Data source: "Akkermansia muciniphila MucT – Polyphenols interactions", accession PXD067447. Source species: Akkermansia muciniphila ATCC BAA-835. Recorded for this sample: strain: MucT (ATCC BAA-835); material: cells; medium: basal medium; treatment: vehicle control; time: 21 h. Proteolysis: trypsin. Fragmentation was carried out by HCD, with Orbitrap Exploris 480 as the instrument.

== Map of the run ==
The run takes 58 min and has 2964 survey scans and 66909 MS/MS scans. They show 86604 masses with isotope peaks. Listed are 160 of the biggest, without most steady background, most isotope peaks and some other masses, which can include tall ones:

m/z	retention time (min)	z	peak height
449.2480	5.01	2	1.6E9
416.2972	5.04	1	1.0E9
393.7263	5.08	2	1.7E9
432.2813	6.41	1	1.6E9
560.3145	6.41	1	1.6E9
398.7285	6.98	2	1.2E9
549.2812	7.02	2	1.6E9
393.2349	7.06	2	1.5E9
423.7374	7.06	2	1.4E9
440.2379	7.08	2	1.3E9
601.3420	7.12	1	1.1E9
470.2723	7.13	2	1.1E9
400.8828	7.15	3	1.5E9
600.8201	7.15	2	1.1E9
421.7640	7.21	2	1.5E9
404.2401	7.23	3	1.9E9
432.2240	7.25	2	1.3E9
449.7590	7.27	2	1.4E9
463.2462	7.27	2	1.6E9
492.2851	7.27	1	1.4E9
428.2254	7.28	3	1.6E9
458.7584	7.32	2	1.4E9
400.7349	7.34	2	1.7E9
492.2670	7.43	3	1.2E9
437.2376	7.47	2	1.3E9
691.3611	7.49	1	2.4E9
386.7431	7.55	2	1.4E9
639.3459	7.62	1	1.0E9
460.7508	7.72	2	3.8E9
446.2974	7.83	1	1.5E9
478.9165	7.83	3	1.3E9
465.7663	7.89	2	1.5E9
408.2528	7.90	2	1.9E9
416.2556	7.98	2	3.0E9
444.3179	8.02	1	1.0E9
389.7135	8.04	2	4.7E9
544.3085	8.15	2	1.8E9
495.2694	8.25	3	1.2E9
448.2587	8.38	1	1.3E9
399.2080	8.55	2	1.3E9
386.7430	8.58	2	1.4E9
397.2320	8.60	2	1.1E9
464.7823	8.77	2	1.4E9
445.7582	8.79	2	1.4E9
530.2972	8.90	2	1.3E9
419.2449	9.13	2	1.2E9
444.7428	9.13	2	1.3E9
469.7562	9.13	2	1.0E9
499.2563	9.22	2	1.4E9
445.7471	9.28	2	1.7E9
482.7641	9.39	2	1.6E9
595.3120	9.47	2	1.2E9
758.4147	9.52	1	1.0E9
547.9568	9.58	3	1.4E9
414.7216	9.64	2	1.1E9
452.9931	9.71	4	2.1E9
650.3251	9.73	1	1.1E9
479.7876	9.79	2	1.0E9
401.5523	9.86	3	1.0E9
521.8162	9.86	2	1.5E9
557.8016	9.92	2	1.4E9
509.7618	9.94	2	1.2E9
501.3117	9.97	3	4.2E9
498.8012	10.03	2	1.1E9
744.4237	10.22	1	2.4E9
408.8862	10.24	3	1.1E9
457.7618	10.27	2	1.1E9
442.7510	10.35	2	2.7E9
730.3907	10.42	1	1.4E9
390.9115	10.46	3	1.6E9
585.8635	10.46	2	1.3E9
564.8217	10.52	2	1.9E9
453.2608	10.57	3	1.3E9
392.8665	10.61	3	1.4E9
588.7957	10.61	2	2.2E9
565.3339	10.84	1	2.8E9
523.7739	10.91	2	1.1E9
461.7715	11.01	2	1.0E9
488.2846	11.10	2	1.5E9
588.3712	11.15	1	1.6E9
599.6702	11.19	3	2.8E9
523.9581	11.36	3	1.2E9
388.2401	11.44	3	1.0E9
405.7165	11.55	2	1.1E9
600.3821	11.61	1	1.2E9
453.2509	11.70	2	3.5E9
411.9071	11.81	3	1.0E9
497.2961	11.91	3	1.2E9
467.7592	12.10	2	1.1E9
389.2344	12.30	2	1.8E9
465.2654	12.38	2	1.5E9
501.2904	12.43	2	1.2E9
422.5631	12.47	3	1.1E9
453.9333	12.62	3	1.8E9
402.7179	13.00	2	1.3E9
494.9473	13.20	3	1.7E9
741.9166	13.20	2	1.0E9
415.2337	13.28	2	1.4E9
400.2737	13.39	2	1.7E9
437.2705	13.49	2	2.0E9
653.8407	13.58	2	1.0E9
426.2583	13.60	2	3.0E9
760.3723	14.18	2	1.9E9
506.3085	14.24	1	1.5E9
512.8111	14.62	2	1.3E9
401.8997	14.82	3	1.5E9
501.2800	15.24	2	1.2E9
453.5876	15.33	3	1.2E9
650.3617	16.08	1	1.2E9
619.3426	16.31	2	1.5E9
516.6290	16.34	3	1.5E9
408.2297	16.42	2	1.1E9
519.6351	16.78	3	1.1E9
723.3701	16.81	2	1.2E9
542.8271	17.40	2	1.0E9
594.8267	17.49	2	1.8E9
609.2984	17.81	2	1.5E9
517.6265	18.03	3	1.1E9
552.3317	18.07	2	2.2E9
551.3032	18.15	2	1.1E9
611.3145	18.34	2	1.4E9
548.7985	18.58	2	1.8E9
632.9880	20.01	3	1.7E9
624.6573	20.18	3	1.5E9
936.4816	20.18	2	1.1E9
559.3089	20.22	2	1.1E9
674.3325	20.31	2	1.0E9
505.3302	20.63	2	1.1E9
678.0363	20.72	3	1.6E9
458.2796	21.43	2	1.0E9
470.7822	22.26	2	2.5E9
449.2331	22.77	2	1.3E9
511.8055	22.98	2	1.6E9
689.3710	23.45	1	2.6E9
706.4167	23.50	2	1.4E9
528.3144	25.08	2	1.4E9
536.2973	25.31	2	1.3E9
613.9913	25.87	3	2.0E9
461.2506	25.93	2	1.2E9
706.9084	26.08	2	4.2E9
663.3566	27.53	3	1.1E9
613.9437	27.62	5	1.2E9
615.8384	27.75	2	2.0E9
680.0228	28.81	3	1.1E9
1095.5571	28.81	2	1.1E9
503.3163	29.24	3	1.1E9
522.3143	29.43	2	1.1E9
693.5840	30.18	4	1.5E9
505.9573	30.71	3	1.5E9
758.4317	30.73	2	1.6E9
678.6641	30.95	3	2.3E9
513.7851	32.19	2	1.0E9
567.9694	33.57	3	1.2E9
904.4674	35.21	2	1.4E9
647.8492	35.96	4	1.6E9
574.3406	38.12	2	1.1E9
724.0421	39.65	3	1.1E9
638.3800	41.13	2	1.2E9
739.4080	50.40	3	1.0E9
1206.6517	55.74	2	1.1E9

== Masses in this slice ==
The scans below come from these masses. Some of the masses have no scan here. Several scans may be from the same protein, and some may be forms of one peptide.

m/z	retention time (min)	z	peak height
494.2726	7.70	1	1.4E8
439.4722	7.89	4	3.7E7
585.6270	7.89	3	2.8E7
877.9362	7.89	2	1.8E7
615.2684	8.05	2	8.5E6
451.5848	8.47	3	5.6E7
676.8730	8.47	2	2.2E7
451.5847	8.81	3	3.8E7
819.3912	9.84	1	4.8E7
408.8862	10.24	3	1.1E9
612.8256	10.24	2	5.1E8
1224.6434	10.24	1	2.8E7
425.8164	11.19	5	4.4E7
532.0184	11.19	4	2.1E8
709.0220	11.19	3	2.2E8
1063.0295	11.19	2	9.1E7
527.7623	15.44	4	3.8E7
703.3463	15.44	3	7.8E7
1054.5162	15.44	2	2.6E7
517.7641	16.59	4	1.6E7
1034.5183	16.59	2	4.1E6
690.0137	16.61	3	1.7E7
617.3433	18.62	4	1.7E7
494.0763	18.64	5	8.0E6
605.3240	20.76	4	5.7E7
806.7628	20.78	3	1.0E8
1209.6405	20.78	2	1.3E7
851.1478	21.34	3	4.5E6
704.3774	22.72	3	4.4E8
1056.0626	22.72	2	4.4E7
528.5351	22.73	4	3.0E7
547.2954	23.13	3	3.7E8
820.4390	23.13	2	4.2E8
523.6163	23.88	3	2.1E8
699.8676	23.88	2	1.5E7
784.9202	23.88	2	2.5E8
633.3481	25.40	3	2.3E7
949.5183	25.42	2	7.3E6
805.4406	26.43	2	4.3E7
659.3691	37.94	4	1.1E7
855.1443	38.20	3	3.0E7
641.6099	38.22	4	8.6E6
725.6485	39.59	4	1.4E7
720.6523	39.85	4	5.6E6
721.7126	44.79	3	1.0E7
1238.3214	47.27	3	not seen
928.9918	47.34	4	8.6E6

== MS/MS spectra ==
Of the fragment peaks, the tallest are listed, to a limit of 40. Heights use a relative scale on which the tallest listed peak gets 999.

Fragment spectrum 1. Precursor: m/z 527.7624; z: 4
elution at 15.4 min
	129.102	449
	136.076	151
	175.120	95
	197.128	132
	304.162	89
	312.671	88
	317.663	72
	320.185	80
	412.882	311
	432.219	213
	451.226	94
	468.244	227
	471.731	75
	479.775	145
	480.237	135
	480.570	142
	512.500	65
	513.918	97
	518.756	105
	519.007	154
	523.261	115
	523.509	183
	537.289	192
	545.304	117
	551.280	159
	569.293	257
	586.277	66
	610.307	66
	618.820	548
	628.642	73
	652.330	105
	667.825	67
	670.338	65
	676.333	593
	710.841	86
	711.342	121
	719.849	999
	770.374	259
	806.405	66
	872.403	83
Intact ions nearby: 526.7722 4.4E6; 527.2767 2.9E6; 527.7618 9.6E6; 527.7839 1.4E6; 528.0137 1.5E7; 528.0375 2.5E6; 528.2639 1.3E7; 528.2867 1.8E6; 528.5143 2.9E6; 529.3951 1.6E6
Labelled peaks: 719.849 = y11++, 676.333 = y10++, 618.820 = y9++, 412.882 = y9+++, 770.374 = y12++, 569.293 = b5, 468.244 = b4, 432.219 = y3, 537.289 = y8++, 523.509 = p-NH3++++, 551.280 = b5-H2O, 136.076 = imm(Y), 479.775 = y7++, 480.570 = y11+++ isotope, 480.237 = y11+++, 197.128 = a2, 711.342 = y11-NH3++, 545.304 = y4, 523.261 = p-H2O++++, 652.330 = b6-H2O, 513.918 = y12+++, 175.120 = y1, 451.226 = y10+++, 304.162 = y2, 710.841 = y11-H2O++, 872.403 = b8, 320.185 = y7+++, 471.731 = y15++++, 628.642 = y15+++, 667.825 = y10-NH3++, 610.307 = y9-NH3++, 670.338 = b6
Likeliest peptide: [Gln->pyro-Glu]-QIKDTTSDYDREKLQER (prob. 99%)
Source protein: Chaperonin GroEL (groEL, B2UKV8)

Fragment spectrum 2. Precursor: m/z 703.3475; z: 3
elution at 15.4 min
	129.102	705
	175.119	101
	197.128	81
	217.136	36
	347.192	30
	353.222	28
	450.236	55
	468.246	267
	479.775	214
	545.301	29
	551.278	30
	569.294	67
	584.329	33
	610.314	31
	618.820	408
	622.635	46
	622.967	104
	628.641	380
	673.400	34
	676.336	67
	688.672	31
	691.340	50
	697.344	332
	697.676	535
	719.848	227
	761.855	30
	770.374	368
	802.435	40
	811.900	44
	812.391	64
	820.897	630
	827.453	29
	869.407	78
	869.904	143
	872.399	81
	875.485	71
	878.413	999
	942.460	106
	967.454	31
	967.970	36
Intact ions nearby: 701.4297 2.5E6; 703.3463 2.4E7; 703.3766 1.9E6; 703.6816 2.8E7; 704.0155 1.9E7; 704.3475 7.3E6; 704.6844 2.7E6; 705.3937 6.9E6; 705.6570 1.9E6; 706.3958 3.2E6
Same neutral mass as scan 1, in a different charge state and at about the same time. Recurring here: that scan's y1, y4, y7++, y9++, y10++, y11++, y12++ and y15+++.
Labelled peaks: 878.413 = y14++, 820.897 = y13++, 697.676 = p-NH3+++, 618.820 = y9++, 628.641 = y15+++, 770.374 = y12++, 697.344 = p-H2O+++, 468.246 = b4, 719.848 = y11++, 479.775 = y7++, 869.904 = y14-NH3++, 942.460 = y15++, 175.119 = y1, 197.128 = a2, 872.399 = b8, 869.407 = y14-H2O++, 676.336 = y10++, 569.294 = b5, 812.391 = y13-NH3++, 450.236 = b4-H2O, 811.900 = y13-H2O++, 802.435 = y6, 673.400 = y5, 967.454 = b16++, 551.278 = b5-H2O, 761.855 = y12-NH3++, 545.301 = y4, 353.222 = b3
Likeliest peptide: [Gln->pyro-Glu]-QIKDTTSDYDREKLQER (prob. 99%)
Source protein: Chaperonin GroEL (groEL, B2UKV8)

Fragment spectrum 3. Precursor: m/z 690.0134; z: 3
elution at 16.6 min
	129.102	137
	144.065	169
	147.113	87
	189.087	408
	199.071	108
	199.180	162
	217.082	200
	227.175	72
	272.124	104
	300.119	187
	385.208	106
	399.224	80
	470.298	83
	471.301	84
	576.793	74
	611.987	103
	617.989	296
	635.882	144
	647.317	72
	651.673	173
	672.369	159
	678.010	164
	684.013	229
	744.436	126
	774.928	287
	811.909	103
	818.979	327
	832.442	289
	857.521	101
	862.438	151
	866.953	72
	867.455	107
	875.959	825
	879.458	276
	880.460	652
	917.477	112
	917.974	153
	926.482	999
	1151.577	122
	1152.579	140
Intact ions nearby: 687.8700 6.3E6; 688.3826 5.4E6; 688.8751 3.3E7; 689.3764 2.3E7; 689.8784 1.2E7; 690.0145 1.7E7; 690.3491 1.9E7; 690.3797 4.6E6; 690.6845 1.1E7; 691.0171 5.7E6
Labelled peaks: 926.482 = y15++, 875.959 = y14++, 189.087 = a2, 617.989 = y15+++, 832.442 = y13++, 774.928 = y12++, 684.013 = p-H2O+++, 217.082 = b2, 300.119 = b3-H2O, 651.673 = y16+++, 917.974 = y15-NH3++, 635.882 = y10++, 129.102 = y1-H2O, 744.436 = y6, 917.477 = y15-H2O++, 199.071 = b2-H2O, 867.455 = y14-H2O++ isotope, 857.521 = y7, 147.113 = y1, 866.953 = y14-H2O++
Likeliest peptide: DTTSDYDREKLQERLAK (prob. 99%)
Source protein: Chaperonin GroEL (groEL, B2UKV8)

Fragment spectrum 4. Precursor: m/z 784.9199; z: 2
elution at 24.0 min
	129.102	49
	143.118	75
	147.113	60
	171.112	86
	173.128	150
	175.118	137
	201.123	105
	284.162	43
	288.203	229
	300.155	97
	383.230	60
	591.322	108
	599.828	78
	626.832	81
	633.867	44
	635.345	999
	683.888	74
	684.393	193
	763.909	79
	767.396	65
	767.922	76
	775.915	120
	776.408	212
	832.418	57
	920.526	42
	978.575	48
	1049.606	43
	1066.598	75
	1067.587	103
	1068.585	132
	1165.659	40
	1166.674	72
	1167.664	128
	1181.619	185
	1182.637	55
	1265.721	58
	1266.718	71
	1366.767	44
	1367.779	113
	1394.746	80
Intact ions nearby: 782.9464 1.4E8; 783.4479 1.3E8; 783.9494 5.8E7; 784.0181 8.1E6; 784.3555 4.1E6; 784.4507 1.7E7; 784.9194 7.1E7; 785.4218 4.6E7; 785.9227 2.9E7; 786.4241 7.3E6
Labelled peaks: 635.345 = y12++, 776.408 = p-NH3++, 1181.619 = y11-NH3, 175.118 = y1, 775.915 = p-H2O++, 591.322 = y11-NH3++, 300.155 = b3, 171.112 = b2, 626.832 = y12-NH3++, 599.828 = y11++, 143.118 = a2, 832.418 = y8, 978.575 = b9, 1049.606 = b10
Likeliest peptide: AVEAPLRQLACNAGR (prob. 99%)
Source protein: Chaperonin GroEL (groEL, B2UKV8)

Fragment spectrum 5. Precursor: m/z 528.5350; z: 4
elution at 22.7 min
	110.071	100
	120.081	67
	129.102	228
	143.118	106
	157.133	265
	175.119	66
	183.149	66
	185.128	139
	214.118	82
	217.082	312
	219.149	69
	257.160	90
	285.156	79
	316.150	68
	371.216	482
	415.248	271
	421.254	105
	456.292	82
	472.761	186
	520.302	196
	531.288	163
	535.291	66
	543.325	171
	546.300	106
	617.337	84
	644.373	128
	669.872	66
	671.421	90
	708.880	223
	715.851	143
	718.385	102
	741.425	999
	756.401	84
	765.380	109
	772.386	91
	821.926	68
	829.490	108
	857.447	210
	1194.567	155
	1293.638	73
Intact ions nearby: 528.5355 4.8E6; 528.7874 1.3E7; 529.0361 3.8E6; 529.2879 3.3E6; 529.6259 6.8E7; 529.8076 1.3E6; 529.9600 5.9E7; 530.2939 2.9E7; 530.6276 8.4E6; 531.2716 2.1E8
Labelled peaks: 157.133 = a2, 129.102 = y1-H2O, 857.447 = y16++, 1194.567 = y11, 715.851 = y13++, 185.128 = b2, 765.380 = y6, 421.254 = internal-AVIH, 110.071 = imm(H), 772.386 = y14++, 214.118 = internal-GGV, 285.156 = internal-AGGV, 1293.638 = y12, 821.926 = y15++, 535.291 = y4
Likeliest peptide: LAGGVAVIHVGAATETEMKEK (prob. 90%)
Source protein: Chaperonin GroEL (groEL, B2UKV8)
Looks chimeric with: TDVPLADVAR (2+, m/z 528.79): 175.119 = y1, 217.082 = b2, 316.150 = b3, 531.288 = y5, 644.373 = y6, 741.425 = y7

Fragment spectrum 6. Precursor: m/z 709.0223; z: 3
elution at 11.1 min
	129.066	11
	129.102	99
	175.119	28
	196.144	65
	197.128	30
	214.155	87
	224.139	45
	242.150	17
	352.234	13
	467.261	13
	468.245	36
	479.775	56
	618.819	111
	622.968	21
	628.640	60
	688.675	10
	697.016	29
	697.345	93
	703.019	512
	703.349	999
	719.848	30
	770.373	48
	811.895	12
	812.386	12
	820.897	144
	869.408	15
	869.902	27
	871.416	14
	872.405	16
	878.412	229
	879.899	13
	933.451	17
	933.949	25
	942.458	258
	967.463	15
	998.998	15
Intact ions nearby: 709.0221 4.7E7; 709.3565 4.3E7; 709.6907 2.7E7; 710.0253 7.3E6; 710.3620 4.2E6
Compared with scan 2, the neutral mass is about 17.02 Da heavier. The peaks in common include scan 2's y7++, y9++, y11++, y12++, y13++, y14++, y15++ and y15+++.
Labelled peaks: 703.349 = p-NH3+++, 703.019 = p-H2O+++, 942.458 = y15++, 878.412 = y14++, 820.897 = y13++, 618.819 = y9++, 214.155 = a2, 628.640 = y15+++, 479.775 = y7++, 770.373 = y12++, 224.139 = b2-H2O, 468.245 = b4-NH3, 719.848 = y11++, 175.119 = y1, 869.902 = y14-NH3++, 933.949 = y15-NH3++, 242.150 = b2, 933.451 = y15-H2O++, 872.405 = b8-NH3, 967.463 = b16-NH3++, 998.998 = y16++, 869.408 = y14-H2O++, 871.416 = b8-H2O, 352.234 = b3-H2O, 467.261 = b4-H2O, 812.386 = y13-NH3++, 811.895 = y13-H2O++
Likeliest peptide: QIKDTTSDYDREKLQER (prob. 99%)
Source protein: Chaperonin GroEL (groEL, B2UKV8)

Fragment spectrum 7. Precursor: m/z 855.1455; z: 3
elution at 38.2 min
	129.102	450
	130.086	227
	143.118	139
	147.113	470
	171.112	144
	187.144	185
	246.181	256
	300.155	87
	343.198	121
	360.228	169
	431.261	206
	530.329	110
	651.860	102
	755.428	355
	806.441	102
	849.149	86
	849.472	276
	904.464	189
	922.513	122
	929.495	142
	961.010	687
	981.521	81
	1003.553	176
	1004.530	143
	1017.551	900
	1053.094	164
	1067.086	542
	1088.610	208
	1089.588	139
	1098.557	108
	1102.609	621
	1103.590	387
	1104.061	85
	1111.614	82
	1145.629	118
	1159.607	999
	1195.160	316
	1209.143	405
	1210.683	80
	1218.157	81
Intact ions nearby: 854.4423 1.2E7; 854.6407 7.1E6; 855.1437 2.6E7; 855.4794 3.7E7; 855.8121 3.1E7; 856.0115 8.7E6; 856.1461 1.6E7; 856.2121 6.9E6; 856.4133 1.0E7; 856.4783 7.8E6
Labelled peaks: 1017.551 = b20++, 961.010 = b19++, 1102.609 = b22++, 1067.086 = b21++, 147.113 = y1, 129.102 = y1-H2O, 755.428 = y22+++, 849.472 = p-NH3+++, 246.181 = y2, 130.086 = y1-NH3, 1088.610 = y21-NH3++, 431.261 = y4, 904.464 = b18++, 360.228 = y3, 171.112 = b2, 143.118 = a2, 343.198 = y3-NH3, 530.329 = y5, 300.155 = b3
Likeliest peptide: AVEAPLRQLACNAGREGALIVANVK (prob. 90%)
Source protein: Chaperonin GroEL (groEL, B2UKV8)

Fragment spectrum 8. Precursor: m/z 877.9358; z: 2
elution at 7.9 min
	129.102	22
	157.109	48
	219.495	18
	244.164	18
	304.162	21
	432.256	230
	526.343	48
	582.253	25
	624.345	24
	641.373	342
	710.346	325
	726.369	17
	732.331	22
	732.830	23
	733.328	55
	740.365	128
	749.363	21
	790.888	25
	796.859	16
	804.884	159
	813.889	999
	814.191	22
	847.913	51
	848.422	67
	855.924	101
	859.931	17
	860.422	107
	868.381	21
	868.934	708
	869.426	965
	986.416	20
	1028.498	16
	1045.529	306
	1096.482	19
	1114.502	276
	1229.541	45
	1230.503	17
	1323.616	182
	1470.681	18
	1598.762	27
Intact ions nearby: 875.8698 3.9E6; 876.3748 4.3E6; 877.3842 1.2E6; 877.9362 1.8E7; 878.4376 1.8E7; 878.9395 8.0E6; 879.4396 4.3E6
Labelled peaks: 869.426 = p-NH3++, 868.934 = p-H2O++, 641.373 = b5, 710.346 = y5, 1045.529 = b9, 1114.502 = y9, 432.256 = y3, 1323.616 = b11, 804.884 = b13++, 740.365 = b12++, 526.343 = b4, 1598.762 = y13, 790.888 = y13-H2O++, 624.345 = b5-NH3, 129.102 = y1-H2O, 1096.482 = y9-H2O, 1028.498 = b9-NH3
Likeliest peptide: RQIKDTTSDYDREK (prob. 99%)
Source protein: Chaperonin GroEL (groEL, B2UKV8)

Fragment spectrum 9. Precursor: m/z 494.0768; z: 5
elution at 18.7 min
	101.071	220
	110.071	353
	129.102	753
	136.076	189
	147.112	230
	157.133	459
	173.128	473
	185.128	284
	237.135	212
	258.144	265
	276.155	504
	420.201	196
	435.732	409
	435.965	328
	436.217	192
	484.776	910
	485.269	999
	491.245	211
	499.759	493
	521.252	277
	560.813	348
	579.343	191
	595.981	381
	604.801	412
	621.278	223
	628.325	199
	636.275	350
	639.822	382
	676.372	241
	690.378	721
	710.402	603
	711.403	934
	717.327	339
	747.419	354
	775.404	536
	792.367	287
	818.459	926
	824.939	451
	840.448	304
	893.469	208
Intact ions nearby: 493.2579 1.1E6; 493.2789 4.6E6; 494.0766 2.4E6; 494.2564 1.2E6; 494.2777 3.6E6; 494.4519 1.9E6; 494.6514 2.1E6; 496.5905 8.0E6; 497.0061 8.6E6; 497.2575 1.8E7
Labelled peaks: 690.378 = y19+++, 775.404 = y14++, 157.133 = a2, 824.939 = y15++, 595.981 = y16+++, 110.071 = imm(H), 560.813 = y9++, 185.128 = b2, 893.469 = y16++
Likeliest peptide: LAGGVAVIHVGAATETEMKEKKAR (prob. 90%)
Source protein: Chaperonin GroEL (groEL, B2UKV8)
Looks chimeric with: TVHVHLGVDTGMGR (3+, m/z 493.59): 420.201 = y4, 521.252 = y5, 636.275 = y6, 792.367 = y8

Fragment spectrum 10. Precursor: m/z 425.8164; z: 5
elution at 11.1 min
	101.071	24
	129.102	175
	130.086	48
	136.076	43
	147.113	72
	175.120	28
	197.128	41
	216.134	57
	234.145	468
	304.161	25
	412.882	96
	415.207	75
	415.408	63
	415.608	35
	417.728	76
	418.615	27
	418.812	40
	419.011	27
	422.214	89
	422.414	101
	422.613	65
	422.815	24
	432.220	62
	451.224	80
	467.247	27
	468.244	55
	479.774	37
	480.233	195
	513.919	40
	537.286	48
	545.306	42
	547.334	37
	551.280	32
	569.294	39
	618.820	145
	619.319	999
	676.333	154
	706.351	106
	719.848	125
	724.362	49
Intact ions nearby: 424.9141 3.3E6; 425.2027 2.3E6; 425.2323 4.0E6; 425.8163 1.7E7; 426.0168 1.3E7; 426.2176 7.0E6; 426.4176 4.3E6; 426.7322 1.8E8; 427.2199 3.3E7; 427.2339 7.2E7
The same neutral mass as scan 6, at another charge and at about the same time. Recurring here: scan 6's y1, y7++, y9++ and y11++.
Labelled peaks: 480.233 = y11+++, 676.333 = y10++, 618.820 = y9++, 719.848 = y11++, 422.414 = p-NH3^5, 412.882 = y9+++, 422.214 = p-H2O^5, 451.224 = y10+++, 422.613 = p-NH3^5 isotope, 432.220 = y3, 468.244 = b4-NH3, 537.286 = y8++, 136.076 = imm(Y), 545.306 = y4, 513.919 = y12+++, 569.294 = b5-NH3, 479.774 = y7++, 175.120 = y1, 304.161 = y2, 422.815 = p-NH3^5 2nd isotope, 101.071 = a1
Likeliest peptide: QIKDTTSDYDREKLQER (prob. 99%)
Source protein: Chaperonin GroEL (groEL, B2UKV8)

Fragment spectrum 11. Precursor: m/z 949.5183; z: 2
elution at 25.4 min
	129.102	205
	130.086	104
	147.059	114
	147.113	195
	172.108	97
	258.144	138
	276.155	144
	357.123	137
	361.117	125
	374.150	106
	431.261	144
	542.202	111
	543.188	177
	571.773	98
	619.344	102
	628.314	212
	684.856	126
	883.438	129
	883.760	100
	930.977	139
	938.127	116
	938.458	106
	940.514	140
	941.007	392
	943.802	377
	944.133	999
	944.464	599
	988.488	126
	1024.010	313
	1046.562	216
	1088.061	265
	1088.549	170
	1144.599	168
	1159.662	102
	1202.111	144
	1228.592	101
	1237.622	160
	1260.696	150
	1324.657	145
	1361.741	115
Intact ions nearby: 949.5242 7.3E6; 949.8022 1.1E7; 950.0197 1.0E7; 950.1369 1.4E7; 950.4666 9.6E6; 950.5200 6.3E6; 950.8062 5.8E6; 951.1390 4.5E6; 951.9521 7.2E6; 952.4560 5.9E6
Labelled peaks: 941.007 = p-NH3++, 628.314 = b12++, 129.102 = y1-H2O, 147.113 = y1, 1237.622 = b12-H2O, 431.261 = y4, 940.514 = p-H2O++, 684.856 = b13++, 130.086 = y1-NH3, 571.773 = b11++
Likeliest peptide: QLAC[Propionamide]NAGREGALIVANVK (prob. 35%); or something else (prob. 65%)
Source protein: Chaperonin GroEL (groEL, B2UKV8), if the peptide is right

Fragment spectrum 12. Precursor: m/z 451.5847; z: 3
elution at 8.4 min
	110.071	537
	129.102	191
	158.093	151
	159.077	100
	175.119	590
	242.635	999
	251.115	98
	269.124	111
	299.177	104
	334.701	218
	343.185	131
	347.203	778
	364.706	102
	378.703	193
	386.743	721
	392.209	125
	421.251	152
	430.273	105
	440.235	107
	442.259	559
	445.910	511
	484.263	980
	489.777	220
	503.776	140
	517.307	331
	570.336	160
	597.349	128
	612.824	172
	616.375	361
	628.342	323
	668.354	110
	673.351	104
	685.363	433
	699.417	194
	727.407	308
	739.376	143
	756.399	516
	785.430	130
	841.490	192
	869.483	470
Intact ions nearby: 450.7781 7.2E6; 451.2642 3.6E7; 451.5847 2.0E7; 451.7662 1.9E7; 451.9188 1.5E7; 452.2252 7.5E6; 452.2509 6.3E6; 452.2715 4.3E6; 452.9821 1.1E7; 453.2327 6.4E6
Labelled peaks: 242.635 = y4++, 484.263 = y4, 347.203 = y3, 175.119 = y1, 110.071 = imm(H), 756.399 = b7, 445.910 = p-NH3+++, 869.483 = b8, 685.363 = b6, 378.703 = b7++, 841.490 = a8, 612.824 = y11++, 570.336 = b5, 158.093 = y1-NH3, 739.376 = b7-NH3, 503.776 = b9++, 343.185 = b6++, 597.349 = y5, 392.209 = y7++, 299.177 = y5++
Likeliest peptide: KARVDDALHATR (prob. 99%)
Source protein: Chaperonin GroEL (groEL, B2UKV8)
Looks chimeric with: ERVSGVVR (2+, m/z 451.26): 517.307 = y5, 616.375 = y6, 628.342 = b6, 727.407 = b7

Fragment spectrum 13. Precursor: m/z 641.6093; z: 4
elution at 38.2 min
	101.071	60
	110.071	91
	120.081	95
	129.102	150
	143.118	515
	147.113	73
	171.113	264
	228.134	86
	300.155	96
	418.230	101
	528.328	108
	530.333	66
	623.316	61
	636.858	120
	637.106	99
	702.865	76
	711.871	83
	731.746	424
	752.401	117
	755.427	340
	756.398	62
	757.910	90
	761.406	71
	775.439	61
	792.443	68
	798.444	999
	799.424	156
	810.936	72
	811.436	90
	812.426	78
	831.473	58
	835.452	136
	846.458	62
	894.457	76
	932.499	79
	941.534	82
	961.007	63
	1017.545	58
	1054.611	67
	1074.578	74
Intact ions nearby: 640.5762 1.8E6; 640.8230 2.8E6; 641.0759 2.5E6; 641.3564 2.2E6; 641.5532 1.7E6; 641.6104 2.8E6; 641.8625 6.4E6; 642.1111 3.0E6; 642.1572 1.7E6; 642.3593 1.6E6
The same neutral mass as scan 7, at another charge and at about the same time. The peaks in common include that scan's b2, b3, b19++, b20++, y1, y5 and y22+++.
Labelled peaks: 798.444 = y23+++, 143.118 = a2, 731.746 = y21+++, 755.427 = y22+++, 171.113 = b2, 129.102 = y1-H2O, 637.106 = p-H2O++++, 300.155 = b3, 757.910 = y15++, 147.113 = y1, 530.333 = y5, 961.007 = b19++, 101.071 = imm(Q), 1017.545 = b20++, 831.473 = y24+++
Likeliest peptide: AVEAPLRQLACNAGREGALIVANVK (prob. 90%)
Source protein: Chaperonin GroEL (groEL, B2UKV8)

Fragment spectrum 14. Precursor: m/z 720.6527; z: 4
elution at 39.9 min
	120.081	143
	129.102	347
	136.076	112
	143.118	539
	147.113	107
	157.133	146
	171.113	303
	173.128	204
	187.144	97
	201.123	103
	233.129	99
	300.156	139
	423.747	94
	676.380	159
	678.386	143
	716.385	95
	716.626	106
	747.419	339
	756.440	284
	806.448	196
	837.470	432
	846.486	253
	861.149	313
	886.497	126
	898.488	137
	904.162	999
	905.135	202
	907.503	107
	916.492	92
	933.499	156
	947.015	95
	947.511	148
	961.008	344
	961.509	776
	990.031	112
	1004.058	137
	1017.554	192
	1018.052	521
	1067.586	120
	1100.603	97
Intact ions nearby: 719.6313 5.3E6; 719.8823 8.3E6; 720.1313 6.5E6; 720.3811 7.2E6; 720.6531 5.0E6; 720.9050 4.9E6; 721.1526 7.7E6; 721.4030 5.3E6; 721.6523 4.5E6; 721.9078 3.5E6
Against scan 7, this peptide measures about 316.17 Da heavier. Shared peaks include scan 7's b2, b3, b19++, b20++ and y1. Shifted by that mass: that scan's y3 to 676.380 (y6 here), y4 to 747.419 (y7 here), y5 to 846.486 (y8 here).
Labelled peaks: 961.509 = b19++ isotope, 143.118 = a2, 129.102 = y1-H2O, 961.008 = b19++, 747.419 = y7, 171.113 = b2, 846.486 = y8, 806.448 = b24+++, 1017.554 = b20++, 676.380 = y6, 300.156 = b3, 147.113 = y1, 716.385 = p-NH3++++, 423.747 = y8++
Likeliest peptide: AVEAPLRQLACNAGREGALIVANVKGMK (prob. 90%)
Source protein: Chaperonin GroEL (groEL, B2UKV8)

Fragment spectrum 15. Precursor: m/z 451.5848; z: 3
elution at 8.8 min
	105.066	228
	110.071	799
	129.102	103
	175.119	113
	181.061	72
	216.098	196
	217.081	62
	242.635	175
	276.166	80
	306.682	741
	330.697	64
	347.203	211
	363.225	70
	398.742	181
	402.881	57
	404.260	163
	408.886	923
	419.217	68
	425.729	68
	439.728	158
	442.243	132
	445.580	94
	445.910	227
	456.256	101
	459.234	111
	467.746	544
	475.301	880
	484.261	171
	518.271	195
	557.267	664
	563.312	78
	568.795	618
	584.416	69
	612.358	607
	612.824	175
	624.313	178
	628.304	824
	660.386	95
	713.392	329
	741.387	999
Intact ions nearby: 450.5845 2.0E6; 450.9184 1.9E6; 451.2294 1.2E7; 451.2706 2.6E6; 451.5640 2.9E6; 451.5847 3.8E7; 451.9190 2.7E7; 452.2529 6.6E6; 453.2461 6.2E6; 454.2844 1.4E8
Same neutral mass and time as scan 12, whose y3, y4, y4++ and y11++ are here too. So it is probably the same peptide, though this scan can't settle it alone.
Labelled peaks: none made
Likeliest peptide: no reliable match

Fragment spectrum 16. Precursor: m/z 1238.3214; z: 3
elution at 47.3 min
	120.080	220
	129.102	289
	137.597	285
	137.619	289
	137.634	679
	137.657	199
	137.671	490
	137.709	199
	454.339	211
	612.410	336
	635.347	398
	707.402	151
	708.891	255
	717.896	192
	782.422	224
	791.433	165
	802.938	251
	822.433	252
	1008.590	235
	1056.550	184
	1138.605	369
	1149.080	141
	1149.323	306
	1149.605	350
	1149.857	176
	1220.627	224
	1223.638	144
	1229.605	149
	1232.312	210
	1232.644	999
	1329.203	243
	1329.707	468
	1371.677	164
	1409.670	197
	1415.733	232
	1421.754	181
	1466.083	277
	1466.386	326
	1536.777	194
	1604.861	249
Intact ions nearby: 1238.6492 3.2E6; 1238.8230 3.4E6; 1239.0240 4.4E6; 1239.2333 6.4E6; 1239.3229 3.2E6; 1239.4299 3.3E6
Labelled peaks: 1232.644 = p-NH3+++, 1329.707 = y25++ isotope, 635.347 = y12++, 1138.605 = y32+++, 1149.605 = b22-NH3++, 1329.203 = y25++, 1220.627 = y23-NH3++, 1232.312 = p-H2O+++, 1056.550 = b10
Likeliest peptide: AIDTLKLEGDEATGAQIVYRAVEAPLRQLACNAGR (prob. 60%); or something else (prob. 40%)
Source protein: Chaperonin GroEL (groEL, B2UKV8), if the peptide is right

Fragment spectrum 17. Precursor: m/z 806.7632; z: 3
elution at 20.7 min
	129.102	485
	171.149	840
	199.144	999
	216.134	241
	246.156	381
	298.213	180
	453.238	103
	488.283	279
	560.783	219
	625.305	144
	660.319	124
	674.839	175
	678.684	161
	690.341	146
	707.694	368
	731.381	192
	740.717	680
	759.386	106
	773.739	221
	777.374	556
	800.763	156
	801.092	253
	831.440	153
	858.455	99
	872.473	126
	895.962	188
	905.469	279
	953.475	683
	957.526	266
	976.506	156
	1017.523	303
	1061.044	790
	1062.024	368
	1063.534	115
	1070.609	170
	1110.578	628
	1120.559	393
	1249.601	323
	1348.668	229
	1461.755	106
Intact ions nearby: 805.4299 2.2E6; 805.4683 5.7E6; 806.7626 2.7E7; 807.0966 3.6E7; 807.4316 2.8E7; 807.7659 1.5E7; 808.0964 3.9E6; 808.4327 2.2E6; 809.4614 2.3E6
Labelled peaks: 199.144 = b2, 171.149 = a2, 1061.044 = y20++, 953.475 = y18++, 740.717 = y21+++, 1110.578 = y21++, 777.374 = y7, 1120.559 = y11, 246.156 = y2, 707.694 = y20+++, 1249.601 = y12, 1017.523 = y19++, 905.469 = y8, 488.283 = y4, 957.526 = b9, 801.092 = p-NH3+++, 216.134 = internal-SK, 1348.668 = y13, 773.739 = y22+++, 560.783 = y11++, 731.381 = y14++, 895.962 = y17++, 298.213 = b3, 674.839 = y13++, 1070.609 = b10, 976.506 = y9, 800.763 = p-H2O+++, 831.440 = y16++, 690.341 = y6, 625.305 = y12++, 1063.534 = y10, 1461.755 = y14, 453.238 = y8++, 858.455 = b8
Likeliest peptide: VVVSKDETVIVEGSAKSSDIEAR (prob. 99%)
Source protein: Chaperonin GroEL (groEL, B2UKV8)

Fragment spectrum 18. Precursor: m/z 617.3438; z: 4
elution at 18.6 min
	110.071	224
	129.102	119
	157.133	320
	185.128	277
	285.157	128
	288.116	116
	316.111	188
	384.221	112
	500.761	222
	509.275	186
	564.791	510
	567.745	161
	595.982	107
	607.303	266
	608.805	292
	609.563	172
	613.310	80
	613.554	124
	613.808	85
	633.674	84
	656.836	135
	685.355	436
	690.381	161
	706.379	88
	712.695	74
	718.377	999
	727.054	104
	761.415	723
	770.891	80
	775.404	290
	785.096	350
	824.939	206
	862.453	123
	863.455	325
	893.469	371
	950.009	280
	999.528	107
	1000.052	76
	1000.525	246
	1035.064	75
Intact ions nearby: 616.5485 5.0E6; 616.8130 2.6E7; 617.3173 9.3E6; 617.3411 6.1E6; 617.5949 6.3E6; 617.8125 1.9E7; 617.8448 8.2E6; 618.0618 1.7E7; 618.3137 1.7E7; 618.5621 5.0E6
Same neutral mass as scan 9, in a different charge state and at about the same time. The peaks in common include scan 9's b2, y14++, y15++, y16++, y16+++ and y19+++.
Labelled peaks: 761.415 = y22+++, 893.469 = y16++, 785.096 = y23+++, 157.133 = a2, 775.404 = y14++, 950.009 = y17++, 185.128 = b2, 110.071 = imm(H), 824.939 = y15++, 690.381 = y19+++, 285.157 = internal-AGGV, 595.982 = y16+++, 633.674 = y17+++, 1035.064 = y19++
Likeliest peptide: LAGGVAVIHVGAATETEMKEKKAR (prob. 90%)
Source protein: Chaperonin GroEL (groEL, B2UKV8)

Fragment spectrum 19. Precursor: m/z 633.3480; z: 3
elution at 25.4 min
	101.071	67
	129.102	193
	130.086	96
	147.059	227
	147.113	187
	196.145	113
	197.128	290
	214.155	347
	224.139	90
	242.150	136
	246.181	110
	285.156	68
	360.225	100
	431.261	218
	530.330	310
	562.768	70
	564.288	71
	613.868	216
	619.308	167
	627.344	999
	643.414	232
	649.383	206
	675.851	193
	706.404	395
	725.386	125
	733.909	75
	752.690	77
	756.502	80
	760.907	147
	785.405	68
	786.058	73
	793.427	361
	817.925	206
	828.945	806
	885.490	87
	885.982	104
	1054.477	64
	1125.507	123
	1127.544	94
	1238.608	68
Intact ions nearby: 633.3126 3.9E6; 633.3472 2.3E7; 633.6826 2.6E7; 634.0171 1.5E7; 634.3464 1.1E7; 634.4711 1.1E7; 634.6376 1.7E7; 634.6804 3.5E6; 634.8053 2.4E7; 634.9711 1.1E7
Relative to scan 7, the neutral mass is about 665.39 Da lighter. The peaks in common include scan 7's y1, y2, y3, y4 and y5.
Labelled peaks: 627.344 = p-H2O+++, 828.945 = y16++, 706.404 = y14++, 793.427 = y15++, 214.155 = a2, 530.330 = y5, 643.414 = y6, 431.261 = y4, 613.868 = y12++, 817.925 = b16-H2O++, 649.383 = y13++, 675.851 = b13-H2O++, 129.102 = y1-H2O, 147.113 = y1, 619.308 = b12-H2O++, 760.907 = b15-H2O++, 242.150 = b2, 725.386 = b14-H2O++, 1125.507 = b11-NH3, 246.181 = y2, 360.225 = y3, 130.086 = y1-NH3, 224.139 = b2-H2O, 885.490 = y17++, 756.502 = y7, 562.768 = b11-H2O++, 285.156 = internal-VAN, 101.071 = a1, 1054.477 = b10-NH3
Likeliest peptide: QLAC[Propionamide]NAGREGALIVANVK (prob. 90%)
Source protein: Chaperonin GroEL (groEL, B2UKV8)

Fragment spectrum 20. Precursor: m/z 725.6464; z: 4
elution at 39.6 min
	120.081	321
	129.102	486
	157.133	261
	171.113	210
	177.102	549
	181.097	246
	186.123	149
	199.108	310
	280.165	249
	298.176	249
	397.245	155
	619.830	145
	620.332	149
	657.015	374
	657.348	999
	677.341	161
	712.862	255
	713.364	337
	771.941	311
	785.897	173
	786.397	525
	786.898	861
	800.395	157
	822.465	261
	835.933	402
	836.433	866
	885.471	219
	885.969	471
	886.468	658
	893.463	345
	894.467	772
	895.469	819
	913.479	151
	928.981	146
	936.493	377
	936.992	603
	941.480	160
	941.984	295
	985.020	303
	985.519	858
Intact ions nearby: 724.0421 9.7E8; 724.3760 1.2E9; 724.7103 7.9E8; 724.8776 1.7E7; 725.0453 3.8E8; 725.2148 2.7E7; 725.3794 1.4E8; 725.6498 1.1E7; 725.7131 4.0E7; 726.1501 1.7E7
Labelled peaks: 771.941 = y14++, 157.133 = a2, 822.465 = y15++, 913.479 = b18++
Likeliest peptide: AIDTLKLEGDEATGAQIVYRAVEAPLR (prob. 60%); or something else (prob. 40%)
Source protein: Chaperonin GroEL (groEL, B2UKV8), if the peptide is right

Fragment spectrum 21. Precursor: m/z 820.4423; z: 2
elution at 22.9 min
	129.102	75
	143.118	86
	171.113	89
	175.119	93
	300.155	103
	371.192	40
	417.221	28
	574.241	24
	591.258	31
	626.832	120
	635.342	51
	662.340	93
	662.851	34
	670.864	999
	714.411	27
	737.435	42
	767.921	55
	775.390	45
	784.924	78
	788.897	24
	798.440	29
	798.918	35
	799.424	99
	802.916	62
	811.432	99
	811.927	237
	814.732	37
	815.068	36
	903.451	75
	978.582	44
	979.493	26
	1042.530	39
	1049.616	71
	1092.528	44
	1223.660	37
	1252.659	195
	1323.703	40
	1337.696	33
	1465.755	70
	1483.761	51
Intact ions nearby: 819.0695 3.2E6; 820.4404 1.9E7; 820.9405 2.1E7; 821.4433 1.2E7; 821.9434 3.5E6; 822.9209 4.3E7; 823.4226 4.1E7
Against scan 4, this peptide measures about 71.04 Da heavier. Recurring here: that scan's b2, b3, b9, b10 and y1. Moved by the same mass, divided by the ion's charge: scan 4's y8 to 903.451, y11++ to 635.342, y12++ to 670.864.
Labelled peaks: 670.864 = y12++, 811.927 = p-NH3++, 1252.659 = y11-NH3, 626.832 = y11-NH3++, 300.155 = b3, 811.432 = p-H2O++, 662.340 = y12-NH3++, 175.119 = y1, 171.113 = b2, 143.118 = a2, 784.924 = y14++, 903.451 = y8, 1049.616 = b10, 1465.755 = b14, 635.342 = y11++, 775.390 = y7, 978.582 = b9, 737.435 = b7, 371.192 = b4, 1323.703 = y12-NH3, 1042.530 = y9-NH3, 1223.660 = b11, 1337.696 = b12, 591.258 = y5, 417.221 = y4, 574.241 = y5-NH3
Likeliest peptide: AVEAPLRQLAC[Propionamide]NAGR (prob. 90%)
Source protein: Chaperonin GroEL (groEL, B2UKV8)

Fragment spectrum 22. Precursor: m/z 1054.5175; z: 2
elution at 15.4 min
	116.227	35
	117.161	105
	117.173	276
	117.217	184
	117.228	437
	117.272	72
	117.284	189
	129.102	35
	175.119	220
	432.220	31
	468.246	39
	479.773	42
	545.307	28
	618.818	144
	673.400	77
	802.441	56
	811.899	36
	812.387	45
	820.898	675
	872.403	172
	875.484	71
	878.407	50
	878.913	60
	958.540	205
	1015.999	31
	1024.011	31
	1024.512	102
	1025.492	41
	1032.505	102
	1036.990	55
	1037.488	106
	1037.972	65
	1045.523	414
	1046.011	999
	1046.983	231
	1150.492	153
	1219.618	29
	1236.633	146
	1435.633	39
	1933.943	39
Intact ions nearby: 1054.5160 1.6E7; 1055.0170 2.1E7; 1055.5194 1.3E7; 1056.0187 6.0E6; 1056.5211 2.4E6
The same neutral mass as scan 1, in a different charge state and at about the same time. Recurring here: that scan's b4, b8, y1, y3, y4 and y9++.
Labelled peaks: 1046.011 = p-NH3++, 820.898 = y13++, 1045.523 = p-H2O++, 175.119 = y1, 958.540 = y7, 872.403 = b8, 1150.492 = b10, 1236.633 = y9, 618.818 = y9++, 673.400 = y5, 878.913 = y14++ isotope, 802.441 = y6, 878.407 = y14++, 812.387 = y13-NH3++, 1435.633 = b12, 468.246 = b4, 811.899 = y13-H2O++, 432.220 = y3, 1219.618 = y9-NH3, 545.307 = y4
Likeliest peptide: [Gln->pyro-Glu]-QIKDTTSDYDREKLQER (prob. 99%)
Source protein: Chaperonin GroEL (groEL, B2UKV8)

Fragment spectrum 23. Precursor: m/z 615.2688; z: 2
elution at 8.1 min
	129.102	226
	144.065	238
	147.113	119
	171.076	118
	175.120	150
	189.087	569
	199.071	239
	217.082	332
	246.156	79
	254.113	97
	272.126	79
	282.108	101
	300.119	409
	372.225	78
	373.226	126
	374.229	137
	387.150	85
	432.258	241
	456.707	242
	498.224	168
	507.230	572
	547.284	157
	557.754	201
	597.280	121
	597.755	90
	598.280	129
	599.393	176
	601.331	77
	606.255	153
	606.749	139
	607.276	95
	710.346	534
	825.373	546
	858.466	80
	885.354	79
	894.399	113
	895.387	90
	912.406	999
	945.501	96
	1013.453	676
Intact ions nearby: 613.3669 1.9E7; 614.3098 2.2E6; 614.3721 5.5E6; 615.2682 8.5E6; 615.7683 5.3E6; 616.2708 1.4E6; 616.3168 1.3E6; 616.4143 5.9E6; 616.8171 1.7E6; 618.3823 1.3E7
Against scan 3, the neutral mass is about 838.50 Da lighter. The peaks in common include that scan's b2 and y1. Moved by the same mass, divided by the ion's charge: that scan's y14++ to 456.707 (y7++ here), y15++ to 507.230 (y8++ here).
Labelled peaks: 912.406 = y7, 1013.453 = y8, 507.230 = y8++, 189.087 = a2, 825.373 = y6, 710.346 = y5, 300.119 = b3-H2O, 217.082 = b2, 456.707 = y7++, 432.258 = y3, 199.071 = b2-H2O, 129.102 = y1-H2O, 557.754 = y9++, 498.224 = y8-H2O++, 547.284 = y4, 606.749 = p-NH3++, 147.113 = y1, 894.399 = y7-H2O, 895.387 = y7-NH3, 387.150 = b4-H2O
Likeliest peptide: DTTSDYDREK (prob. 99%)
Source protein: Chaperonin GroEL (groEL, B2UKV8)

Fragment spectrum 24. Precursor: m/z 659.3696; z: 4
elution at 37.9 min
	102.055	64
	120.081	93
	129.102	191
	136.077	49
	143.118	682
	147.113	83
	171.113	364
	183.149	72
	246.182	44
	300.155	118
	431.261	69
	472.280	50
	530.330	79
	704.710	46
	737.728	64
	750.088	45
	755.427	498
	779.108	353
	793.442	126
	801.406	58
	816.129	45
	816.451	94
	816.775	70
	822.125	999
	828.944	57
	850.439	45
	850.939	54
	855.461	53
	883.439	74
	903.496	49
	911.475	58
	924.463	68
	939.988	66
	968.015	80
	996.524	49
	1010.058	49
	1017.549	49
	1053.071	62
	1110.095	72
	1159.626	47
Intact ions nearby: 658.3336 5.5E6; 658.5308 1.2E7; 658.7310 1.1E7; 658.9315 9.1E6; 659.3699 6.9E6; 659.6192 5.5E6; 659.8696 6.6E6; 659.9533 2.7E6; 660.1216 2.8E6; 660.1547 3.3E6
Labelled peaks: 822.125 = y23+++, 143.118 = a2, 755.427 = y21+++, 171.113 = b2, 779.108 = y22+++, 129.102 = y1-H2O, 300.155 = b3, 147.113 = y1, 530.330 = y5, 431.261 = y4, 939.988 = b18++, 102.055 = imm(E), 1053.071 = b20++, 828.944 = y16++, 996.524 = b19++, 246.182 = y2
Likeliest peptide: AVEAPLRQLAC[Propionamide]NAGREGALIVANVK (prob. 35%); or something else (prob. 65%)
Source protein: Chaperonin GroEL (groEL, B2UKV8), if the peptide is right

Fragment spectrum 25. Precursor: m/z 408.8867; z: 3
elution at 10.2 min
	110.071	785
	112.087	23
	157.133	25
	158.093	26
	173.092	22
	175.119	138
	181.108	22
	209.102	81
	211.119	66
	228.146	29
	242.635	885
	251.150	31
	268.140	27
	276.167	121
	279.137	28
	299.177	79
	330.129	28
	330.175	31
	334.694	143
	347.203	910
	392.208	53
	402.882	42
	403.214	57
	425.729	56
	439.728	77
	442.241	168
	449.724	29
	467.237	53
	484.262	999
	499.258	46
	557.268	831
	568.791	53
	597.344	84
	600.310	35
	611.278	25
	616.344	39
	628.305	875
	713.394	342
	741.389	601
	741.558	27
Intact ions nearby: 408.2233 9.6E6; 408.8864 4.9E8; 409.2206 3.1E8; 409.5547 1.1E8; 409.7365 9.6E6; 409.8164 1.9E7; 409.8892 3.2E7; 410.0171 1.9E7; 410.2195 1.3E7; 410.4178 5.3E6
Compared with scan 12, this peptide measures about 128.09 Da lighter. The peaks in common include that scan's y1, y3, y4, y4++, y5, y5++ and y7++. Moved by the same mass, divided by the ion's charge: scan 12's b5 to 442.241 (b4 here), b6 to 557.268 (b5 here), b6++ to 279.137 (b5++ here), b7 to 628.305 (b6 here), b8 to 741.389 (b7 here).
Labelled peaks: 484.262 = y4, 347.203 = y3, 242.635 = y4++, 628.305 = b6, 557.268 = b5, 110.071 = imm(H), 741.389 = b7, 713.394 = a7, 442.241 = b4, 334.694 = y6++, 175.119 = y1, 276.167 = y2, 597.344 = y5, 209.102 = internal-HA, 299.177 = y5++, 439.728 = b8++, 211.119 = b2-NH3, 403.214 = p-NH3+++, 467.237 = y4-NH3, 568.791 = y10-NH3++, 392.208 = y7++, 499.258 = y9++, 402.882 = p-H2O+++, 600.310 = a6, 330.175 = y3-NH3, 251.150 = internal-LH, 449.724 = y8++, 228.146 = b2, 279.137 = b5++, 330.129 = internal-VDD, 158.093 = y1-NH3, 611.278 = b6-NH3, 112.087 = imm(R-NH3), 181.108 = internal-HA-CO, 173.092 = internal-AT
Likeliest peptide: ARVDDALHATR (prob. 99%)
Source protein: Chaperonin GroEL (groEL, B2UKV8)

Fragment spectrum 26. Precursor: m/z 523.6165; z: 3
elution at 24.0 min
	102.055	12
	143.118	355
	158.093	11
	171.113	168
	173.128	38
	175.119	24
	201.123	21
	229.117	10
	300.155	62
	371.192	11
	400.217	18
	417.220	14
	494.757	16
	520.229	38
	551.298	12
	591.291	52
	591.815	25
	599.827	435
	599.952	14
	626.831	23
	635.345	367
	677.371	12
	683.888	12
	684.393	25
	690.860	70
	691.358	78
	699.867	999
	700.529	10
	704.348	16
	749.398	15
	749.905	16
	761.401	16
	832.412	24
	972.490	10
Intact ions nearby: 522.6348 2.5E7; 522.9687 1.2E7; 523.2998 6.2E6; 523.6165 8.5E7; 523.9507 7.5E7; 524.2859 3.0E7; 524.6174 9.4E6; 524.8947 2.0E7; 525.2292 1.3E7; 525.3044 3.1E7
Same neutral mass as scan 4, at another charge and at about the same time. Recurring here: scan 4's b2, b3, y1, y8, y11++ and y12++.
Labelled peaks: 699.867 = y13++, 599.827 = y11++, 635.345 = y12++, 143.118 = a2, 171.113 = b2, 691.358 = y13-NH3++, 690.860 = y13-H2O++, 300.155 = b3, 520.229 = y5, 175.119 = y1, 832.412 = y8, 626.831 = y12-NH3++, 201.123 = internal-VE-CO, 494.757 = y9++, 749.905 = y14++ isotope, 704.348 = y7, 749.398 = y14++, 417.220 = y4, 102.055 = imm(E), 551.298 = y10++, 158.093 = y1-NH3, 371.192 = b4, 229.117 = internal-VE
Likeliest peptide: AVEAPLRQLACNAGR (prob. 99%)
Source protein: Chaperonin GroEL (groEL, B2UKV8)

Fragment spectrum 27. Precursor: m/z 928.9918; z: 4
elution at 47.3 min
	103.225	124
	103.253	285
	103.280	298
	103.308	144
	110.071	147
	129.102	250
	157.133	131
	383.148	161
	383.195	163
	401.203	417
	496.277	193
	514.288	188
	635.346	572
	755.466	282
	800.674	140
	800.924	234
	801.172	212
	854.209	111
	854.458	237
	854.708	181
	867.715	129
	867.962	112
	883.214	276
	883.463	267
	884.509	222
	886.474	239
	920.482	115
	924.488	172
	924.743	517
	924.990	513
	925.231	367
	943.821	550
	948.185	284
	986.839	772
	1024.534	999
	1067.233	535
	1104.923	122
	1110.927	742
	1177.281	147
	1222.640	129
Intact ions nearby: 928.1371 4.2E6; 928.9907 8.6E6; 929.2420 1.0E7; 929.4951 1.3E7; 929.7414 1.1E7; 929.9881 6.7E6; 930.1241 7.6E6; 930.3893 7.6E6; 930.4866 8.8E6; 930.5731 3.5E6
Labelled peaks: 1024.534 = y29+++, 986.839 = y28+++, 635.346 = y12++, 943.821 = y27+++, 1067.233 = y30+++, 924.743 = p-NH3++++, 924.990 = p-NH3++++ isotope, 401.203 = b4, 755.466 = b7, 886.474 = y25+++, 854.458 = y16-NH3++, 884.509 = b8, 496.277 = b5-H2O, 514.288 = b5, 924.488 = p-H2O++++, 383.195 = b4-H2O, 157.133 = a2, 1222.640 = b23++, 1104.923 = y31+++, 854.209 = y32++++
Likeliest peptide: AIDTLKLEGDEATGAQIVYRAVEAPLRQLACNAGR (prob. 60%); or something else (prob. 40%)
Source protein: Chaperonin GroEL (groEL, B2UKV8), if the peptide is right

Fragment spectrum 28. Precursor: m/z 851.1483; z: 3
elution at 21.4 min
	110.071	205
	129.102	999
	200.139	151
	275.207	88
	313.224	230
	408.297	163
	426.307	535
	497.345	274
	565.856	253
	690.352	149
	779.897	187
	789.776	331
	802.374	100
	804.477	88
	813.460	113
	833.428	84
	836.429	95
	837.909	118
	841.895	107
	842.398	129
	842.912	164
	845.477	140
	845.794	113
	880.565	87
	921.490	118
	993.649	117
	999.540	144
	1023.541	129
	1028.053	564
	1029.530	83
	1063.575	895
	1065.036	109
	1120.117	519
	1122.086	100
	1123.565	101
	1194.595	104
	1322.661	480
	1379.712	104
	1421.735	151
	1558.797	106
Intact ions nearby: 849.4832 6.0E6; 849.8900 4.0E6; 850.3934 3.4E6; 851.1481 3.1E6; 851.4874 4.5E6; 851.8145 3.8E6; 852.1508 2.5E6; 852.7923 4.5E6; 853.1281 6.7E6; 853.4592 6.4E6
Labelled peaks: 129.102 = y1-H2O, 1063.575 = y21++, 1028.053 = y20++, 426.307 = b4, 1120.117 = y22++, 1322.661 = y12, 789.776 = y23+++, 497.345 = b5, 565.856 = b12++, 313.224 = b3, 110.071 = imm(H), 779.897 = y14++, 408.297 = b4-H2O, 200.139 = internal-AK, 1421.735 = y13, 999.540 = y19++, 845.477 = p-NH3+++, 921.490 = y17++, 993.649 = b11, 1558.797 = y14, 1194.595 = y10, 1123.565 = y9, 836.429 = y15++, 275.207 = y2, 880.565 = b10
Likeliest peptide: LAKLAGGVAVIHVGAATETEMKEKK (prob. 99%)
Source protein: Chaperonin GroEL (groEL, B2UKV8)

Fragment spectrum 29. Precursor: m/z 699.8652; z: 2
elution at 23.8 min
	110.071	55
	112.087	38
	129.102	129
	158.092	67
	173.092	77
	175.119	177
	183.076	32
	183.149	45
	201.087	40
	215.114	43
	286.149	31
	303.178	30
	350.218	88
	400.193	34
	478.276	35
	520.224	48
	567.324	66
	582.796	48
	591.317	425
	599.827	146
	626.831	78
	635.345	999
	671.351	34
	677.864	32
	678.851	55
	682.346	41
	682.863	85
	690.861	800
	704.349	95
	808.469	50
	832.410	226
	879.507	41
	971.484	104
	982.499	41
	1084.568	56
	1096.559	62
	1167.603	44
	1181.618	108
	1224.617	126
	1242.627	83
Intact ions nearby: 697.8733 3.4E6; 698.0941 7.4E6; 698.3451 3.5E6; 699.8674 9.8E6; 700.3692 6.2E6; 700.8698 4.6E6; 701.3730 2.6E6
Relative to scan 4, the neutral mass is about 170.11 Da lighter. The two peak together, so the shorter may have broken off the longer in the ion source. Recurring here: that scan's y1, y8, y11++ and y12++. Moved by the same mass: scan 4's b9 to 808.469 (b7 here), b10 to 879.507 (b8 here).
Labelled peaks: 635.345 = y12++, 690.861 = p-H2O++, 591.317 = y11-NH3++, 832.410 = y8, 175.119 = y1, 599.827 = y11++, 1224.617 = b12, 1181.618 = y11-NH3, 971.484 = y9-NH3, 704.349 = y7, 626.831 = y12-NH3++, 173.092 = a2, 158.092 = y1-NH3, 567.324 = b5, 1096.559 = b10, 1084.568 = y10-NH3, 808.469 = b7, 520.224 = y5, 1167.603 = b11, 215.114 = y2-NH3, 879.507 = b8, 201.087 = b2, 112.087 = imm(R-NH3), 400.193 = y4-NH3, 183.076 = b2-H2O, 286.149 = y3-NH3, 303.178 = y3
Likeliest peptide: EAPLRQLACNAGR (prob. 99%)
Source protein: Chaperonin GroEL (groEL, B2UKV8)

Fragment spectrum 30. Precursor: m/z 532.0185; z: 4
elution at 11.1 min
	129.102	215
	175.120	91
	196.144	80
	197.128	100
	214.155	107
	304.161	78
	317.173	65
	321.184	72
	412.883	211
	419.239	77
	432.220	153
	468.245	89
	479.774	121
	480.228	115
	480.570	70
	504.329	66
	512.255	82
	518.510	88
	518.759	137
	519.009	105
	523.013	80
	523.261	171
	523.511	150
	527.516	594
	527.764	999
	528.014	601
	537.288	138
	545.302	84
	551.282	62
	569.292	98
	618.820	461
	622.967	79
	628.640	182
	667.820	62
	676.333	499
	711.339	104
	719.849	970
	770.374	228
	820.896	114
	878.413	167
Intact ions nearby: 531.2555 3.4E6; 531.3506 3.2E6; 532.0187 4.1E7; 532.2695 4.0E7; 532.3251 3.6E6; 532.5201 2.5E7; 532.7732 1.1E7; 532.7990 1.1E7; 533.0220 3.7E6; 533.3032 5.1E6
Same neutral mass as scan 6, at another charge and at about the same time. The peaks in common include scan 6's y1, y7++, y9++, y11++, y12++, y13++, y14++ and y15+++.
Labelled peaks: 527.764 = p-NH3++++, 719.849 = y11++, 528.014 = p-NH3++++ isotope, 527.516 = p-H2O++++, 676.333 = y10++, 618.820 = y9++, 770.374 = y12++, 412.883 = y9+++, 628.640 = y15+++, 878.413 = y14++, 432.220 = y3, 537.288 = y8++, 479.774 = y7++, 820.896 = y13++, 214.155 = a2, 711.339 = y11-NH3++, 569.292 = b5-NH3, 175.120 = y1, 468.245 = b4-NH3, 545.302 = y4, 304.161 = y2, 667.820 = y10-NH3++
Likeliest peptide: QIKDTTSDYDREKLQER (prob. 99%)
Source protein: Chaperonin GroEL (groEL, B2UKV8)

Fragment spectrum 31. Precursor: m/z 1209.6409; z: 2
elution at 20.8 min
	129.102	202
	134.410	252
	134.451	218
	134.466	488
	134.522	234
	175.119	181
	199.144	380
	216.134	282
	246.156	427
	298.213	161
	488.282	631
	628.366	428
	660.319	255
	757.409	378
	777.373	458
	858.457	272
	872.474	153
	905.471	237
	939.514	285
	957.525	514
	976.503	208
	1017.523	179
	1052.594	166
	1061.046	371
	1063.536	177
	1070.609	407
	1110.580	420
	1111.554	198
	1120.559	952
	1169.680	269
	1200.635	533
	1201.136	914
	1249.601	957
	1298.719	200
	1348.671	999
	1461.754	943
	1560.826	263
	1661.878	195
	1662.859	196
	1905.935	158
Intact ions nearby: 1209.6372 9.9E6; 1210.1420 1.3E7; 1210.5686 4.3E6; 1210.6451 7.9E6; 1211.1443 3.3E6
Same neutral mass as scan 17, in a different charge state and at about the same time. Shared peaks include scan 17's y10, y11, y12, y13, y14, y19++, y20++ and y21++.
Labelled peaks: 1348.671 = y13, 1249.601 = y12, 1120.559 = y11, 1461.754 = y14, 1201.136 = p-NH3++, 488.282 = y4, 1200.635 = p-H2O++, 957.525 = b9, 777.373 = y7, 628.366 = b6, 246.156 = y2, 1110.580 = y21++, 1070.609 = b10, 199.144 = b2, 757.409 = b7, 1061.046 = y20++, 939.514 = b9-H2O, 216.134 = internal-SK, 858.457 = b8, 1169.680 = b11, 1560.826 = y15, 905.471 = y8, 976.503 = y9, 1298.719 = b12, 1661.878 = y16, 175.119 = y1, 1017.523 = y19++, 1063.536 = y10, 1052.594 = b10-H2O, 298.213 = b3, 1905.935 = y18
Likeliest peptide: VVVSKDETVIVEGSAKSSDIEAR (prob. 99%)
Source protein: Chaperonin GroEL (groEL, B2UKV8)

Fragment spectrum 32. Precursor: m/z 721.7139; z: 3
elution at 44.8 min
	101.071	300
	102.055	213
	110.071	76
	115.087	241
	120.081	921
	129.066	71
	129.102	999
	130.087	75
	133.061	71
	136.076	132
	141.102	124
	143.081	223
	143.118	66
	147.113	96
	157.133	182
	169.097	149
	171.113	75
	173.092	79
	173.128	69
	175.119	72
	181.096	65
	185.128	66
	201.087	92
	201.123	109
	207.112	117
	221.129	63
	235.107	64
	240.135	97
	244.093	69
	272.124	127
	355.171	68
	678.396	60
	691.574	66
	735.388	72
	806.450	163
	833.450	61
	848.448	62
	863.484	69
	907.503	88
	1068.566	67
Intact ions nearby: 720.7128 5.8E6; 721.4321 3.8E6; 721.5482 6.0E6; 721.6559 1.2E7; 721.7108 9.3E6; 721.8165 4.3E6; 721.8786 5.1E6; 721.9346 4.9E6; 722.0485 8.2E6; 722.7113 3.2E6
Labelled peaks: 101.071 = imm(Q), 102.055 = imm(E), 157.133 = a2, 806.450 = y7, 136.076 = imm(Y), 907.503 = y8, 175.119 = y1, 185.128 = b2, 678.396 = y5
Likeliest peptide: AIDTLKLEGDEATGAQIVYR (prob. 90%)
Source protein: Chaperonin GroEL (groEL, B2UKV8)

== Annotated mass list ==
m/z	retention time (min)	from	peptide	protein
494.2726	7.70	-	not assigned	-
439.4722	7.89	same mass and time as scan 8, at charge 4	RQIKDTTSDYDREK	groEL
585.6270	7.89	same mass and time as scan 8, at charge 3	RQIKDTTSDYDREK	groEL
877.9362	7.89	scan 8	RQIKDTTSDYDREK	groEL
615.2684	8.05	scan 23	DTTSDYDREK	groEL
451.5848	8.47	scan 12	KARVDDALHATR	groEL
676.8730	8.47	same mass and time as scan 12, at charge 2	KARVDDALHATR	groEL
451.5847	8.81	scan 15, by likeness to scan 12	KARVDDALHATR	groEL
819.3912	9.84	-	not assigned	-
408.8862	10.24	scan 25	ARVDDALHATR	groEL
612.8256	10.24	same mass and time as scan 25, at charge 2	ARVDDALHATR	groEL
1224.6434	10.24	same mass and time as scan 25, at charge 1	ARVDDALHATR	groEL
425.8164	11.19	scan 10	QIKDTTSDYDREKLQER	groEL
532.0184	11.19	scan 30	QIKDTTSDYDREKLQER	groEL
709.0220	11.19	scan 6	QIKDTTSDYDREKLQER	groEL
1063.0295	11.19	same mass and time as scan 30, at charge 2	QIKDTTSDYDREKLQER	groEL
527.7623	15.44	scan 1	[Gln->pyro-Glu]-QIKDTTSDYDREKLQER	groEL
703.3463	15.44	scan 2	[Gln->pyro-Glu]-QIKDTTSDYDREKLQER	groEL
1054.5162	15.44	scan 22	[Gln->pyro-Glu]-QIKDTTSDYDREKLQER	groEL
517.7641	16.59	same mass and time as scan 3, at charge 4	DTTSDYDREKLQERLAK	groEL
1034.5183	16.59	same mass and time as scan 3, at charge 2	DTTSDYDREKLQERLAK	groEL
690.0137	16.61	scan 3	DTTSDYDREKLQERLAK	groEL
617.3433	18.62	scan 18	LAGGVAVIHVGAATETEMKEKKAR	groEL
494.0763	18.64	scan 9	LAGGVAVIHVGAATETEMKEKKAR	groEL
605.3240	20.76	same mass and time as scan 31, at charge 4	VVVSKDETVIVEGSAKSSDIEAR	groEL
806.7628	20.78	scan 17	VVVSKDETVIVEGSAKSSDIEAR	groEL
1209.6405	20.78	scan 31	VVVSKDETVIVEGSAKSSDIEAR	groEL
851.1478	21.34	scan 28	LAKLAGGVAVIHVGAATETEMKEKK	groEL
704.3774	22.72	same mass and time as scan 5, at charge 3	LAGGVAVIHVGAATETEMKEK	groEL
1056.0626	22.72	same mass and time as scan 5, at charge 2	LAGGVAVIHVGAATETEMKEK	groEL
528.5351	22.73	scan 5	LAGGVAVIHVGAATETEMKEK	groEL
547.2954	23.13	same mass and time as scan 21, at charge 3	AVEAPLRQLAC[Propionamide]NAGR	groEL
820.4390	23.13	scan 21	AVEAPLRQLAC[Propionamide]NAGR	groEL
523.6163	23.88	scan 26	AVEAPLRQLACNAGR	groEL
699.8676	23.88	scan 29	EAPLRQLACNAGR	groEL
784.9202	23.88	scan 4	AVEAPLRQLACNAGR	groEL
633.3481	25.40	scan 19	QLAC[Propionamide]NAGREGALIVANVK	groEL
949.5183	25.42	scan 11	QLAC[Propionamide]NAGREGALIVANVK (only a guess)	groEL, if the peptide is right
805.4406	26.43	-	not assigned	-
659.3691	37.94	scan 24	AVEAPLRQLAC[Propionamide]NAGREGALIVANVK (only a guess)	groEL, if the peptide is right
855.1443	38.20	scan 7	AVEAPLRQLACNAGREGALIVANVK	groEL
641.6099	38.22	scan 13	AVEAPLRQLACNAGREGALIVANVK	groEL
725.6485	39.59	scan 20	AIDTLKLEGDEATGAQIVYRAVEAPLR (uncertain)	groEL, if the peptide is right
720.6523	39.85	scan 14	AVEAPLRQLACNAGREGALIVANVKGMK	groEL
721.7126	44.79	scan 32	AIDTLKLEGDEATGAQIVYR	groEL
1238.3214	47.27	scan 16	AIDTLKLEGDEATGAQIVYRAVEAPLRQLACNAGR (uncertain)	groEL, if the peptide is right
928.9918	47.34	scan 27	AIDTLKLEGDEATGAQIVYRAVEAPLRQLACNAGR (uncertain)	groEL, if the peptide is right

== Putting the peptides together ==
- Scans 1, 2, 3, 4, 5, 6, 7, 8, 9, 10, 12, 13, 14, 17, 18, 19, 21, 22, 23, 25, 26, 28, 29, 30, 31 and 32: 16 peptides of Chaperonin GroEL (groEL, B2UKV8). These scans cover residues 322-344, 350-403 and 424-471 of its 550 residues. Scans 11, 16, 20, 24 and 27 may belong here too.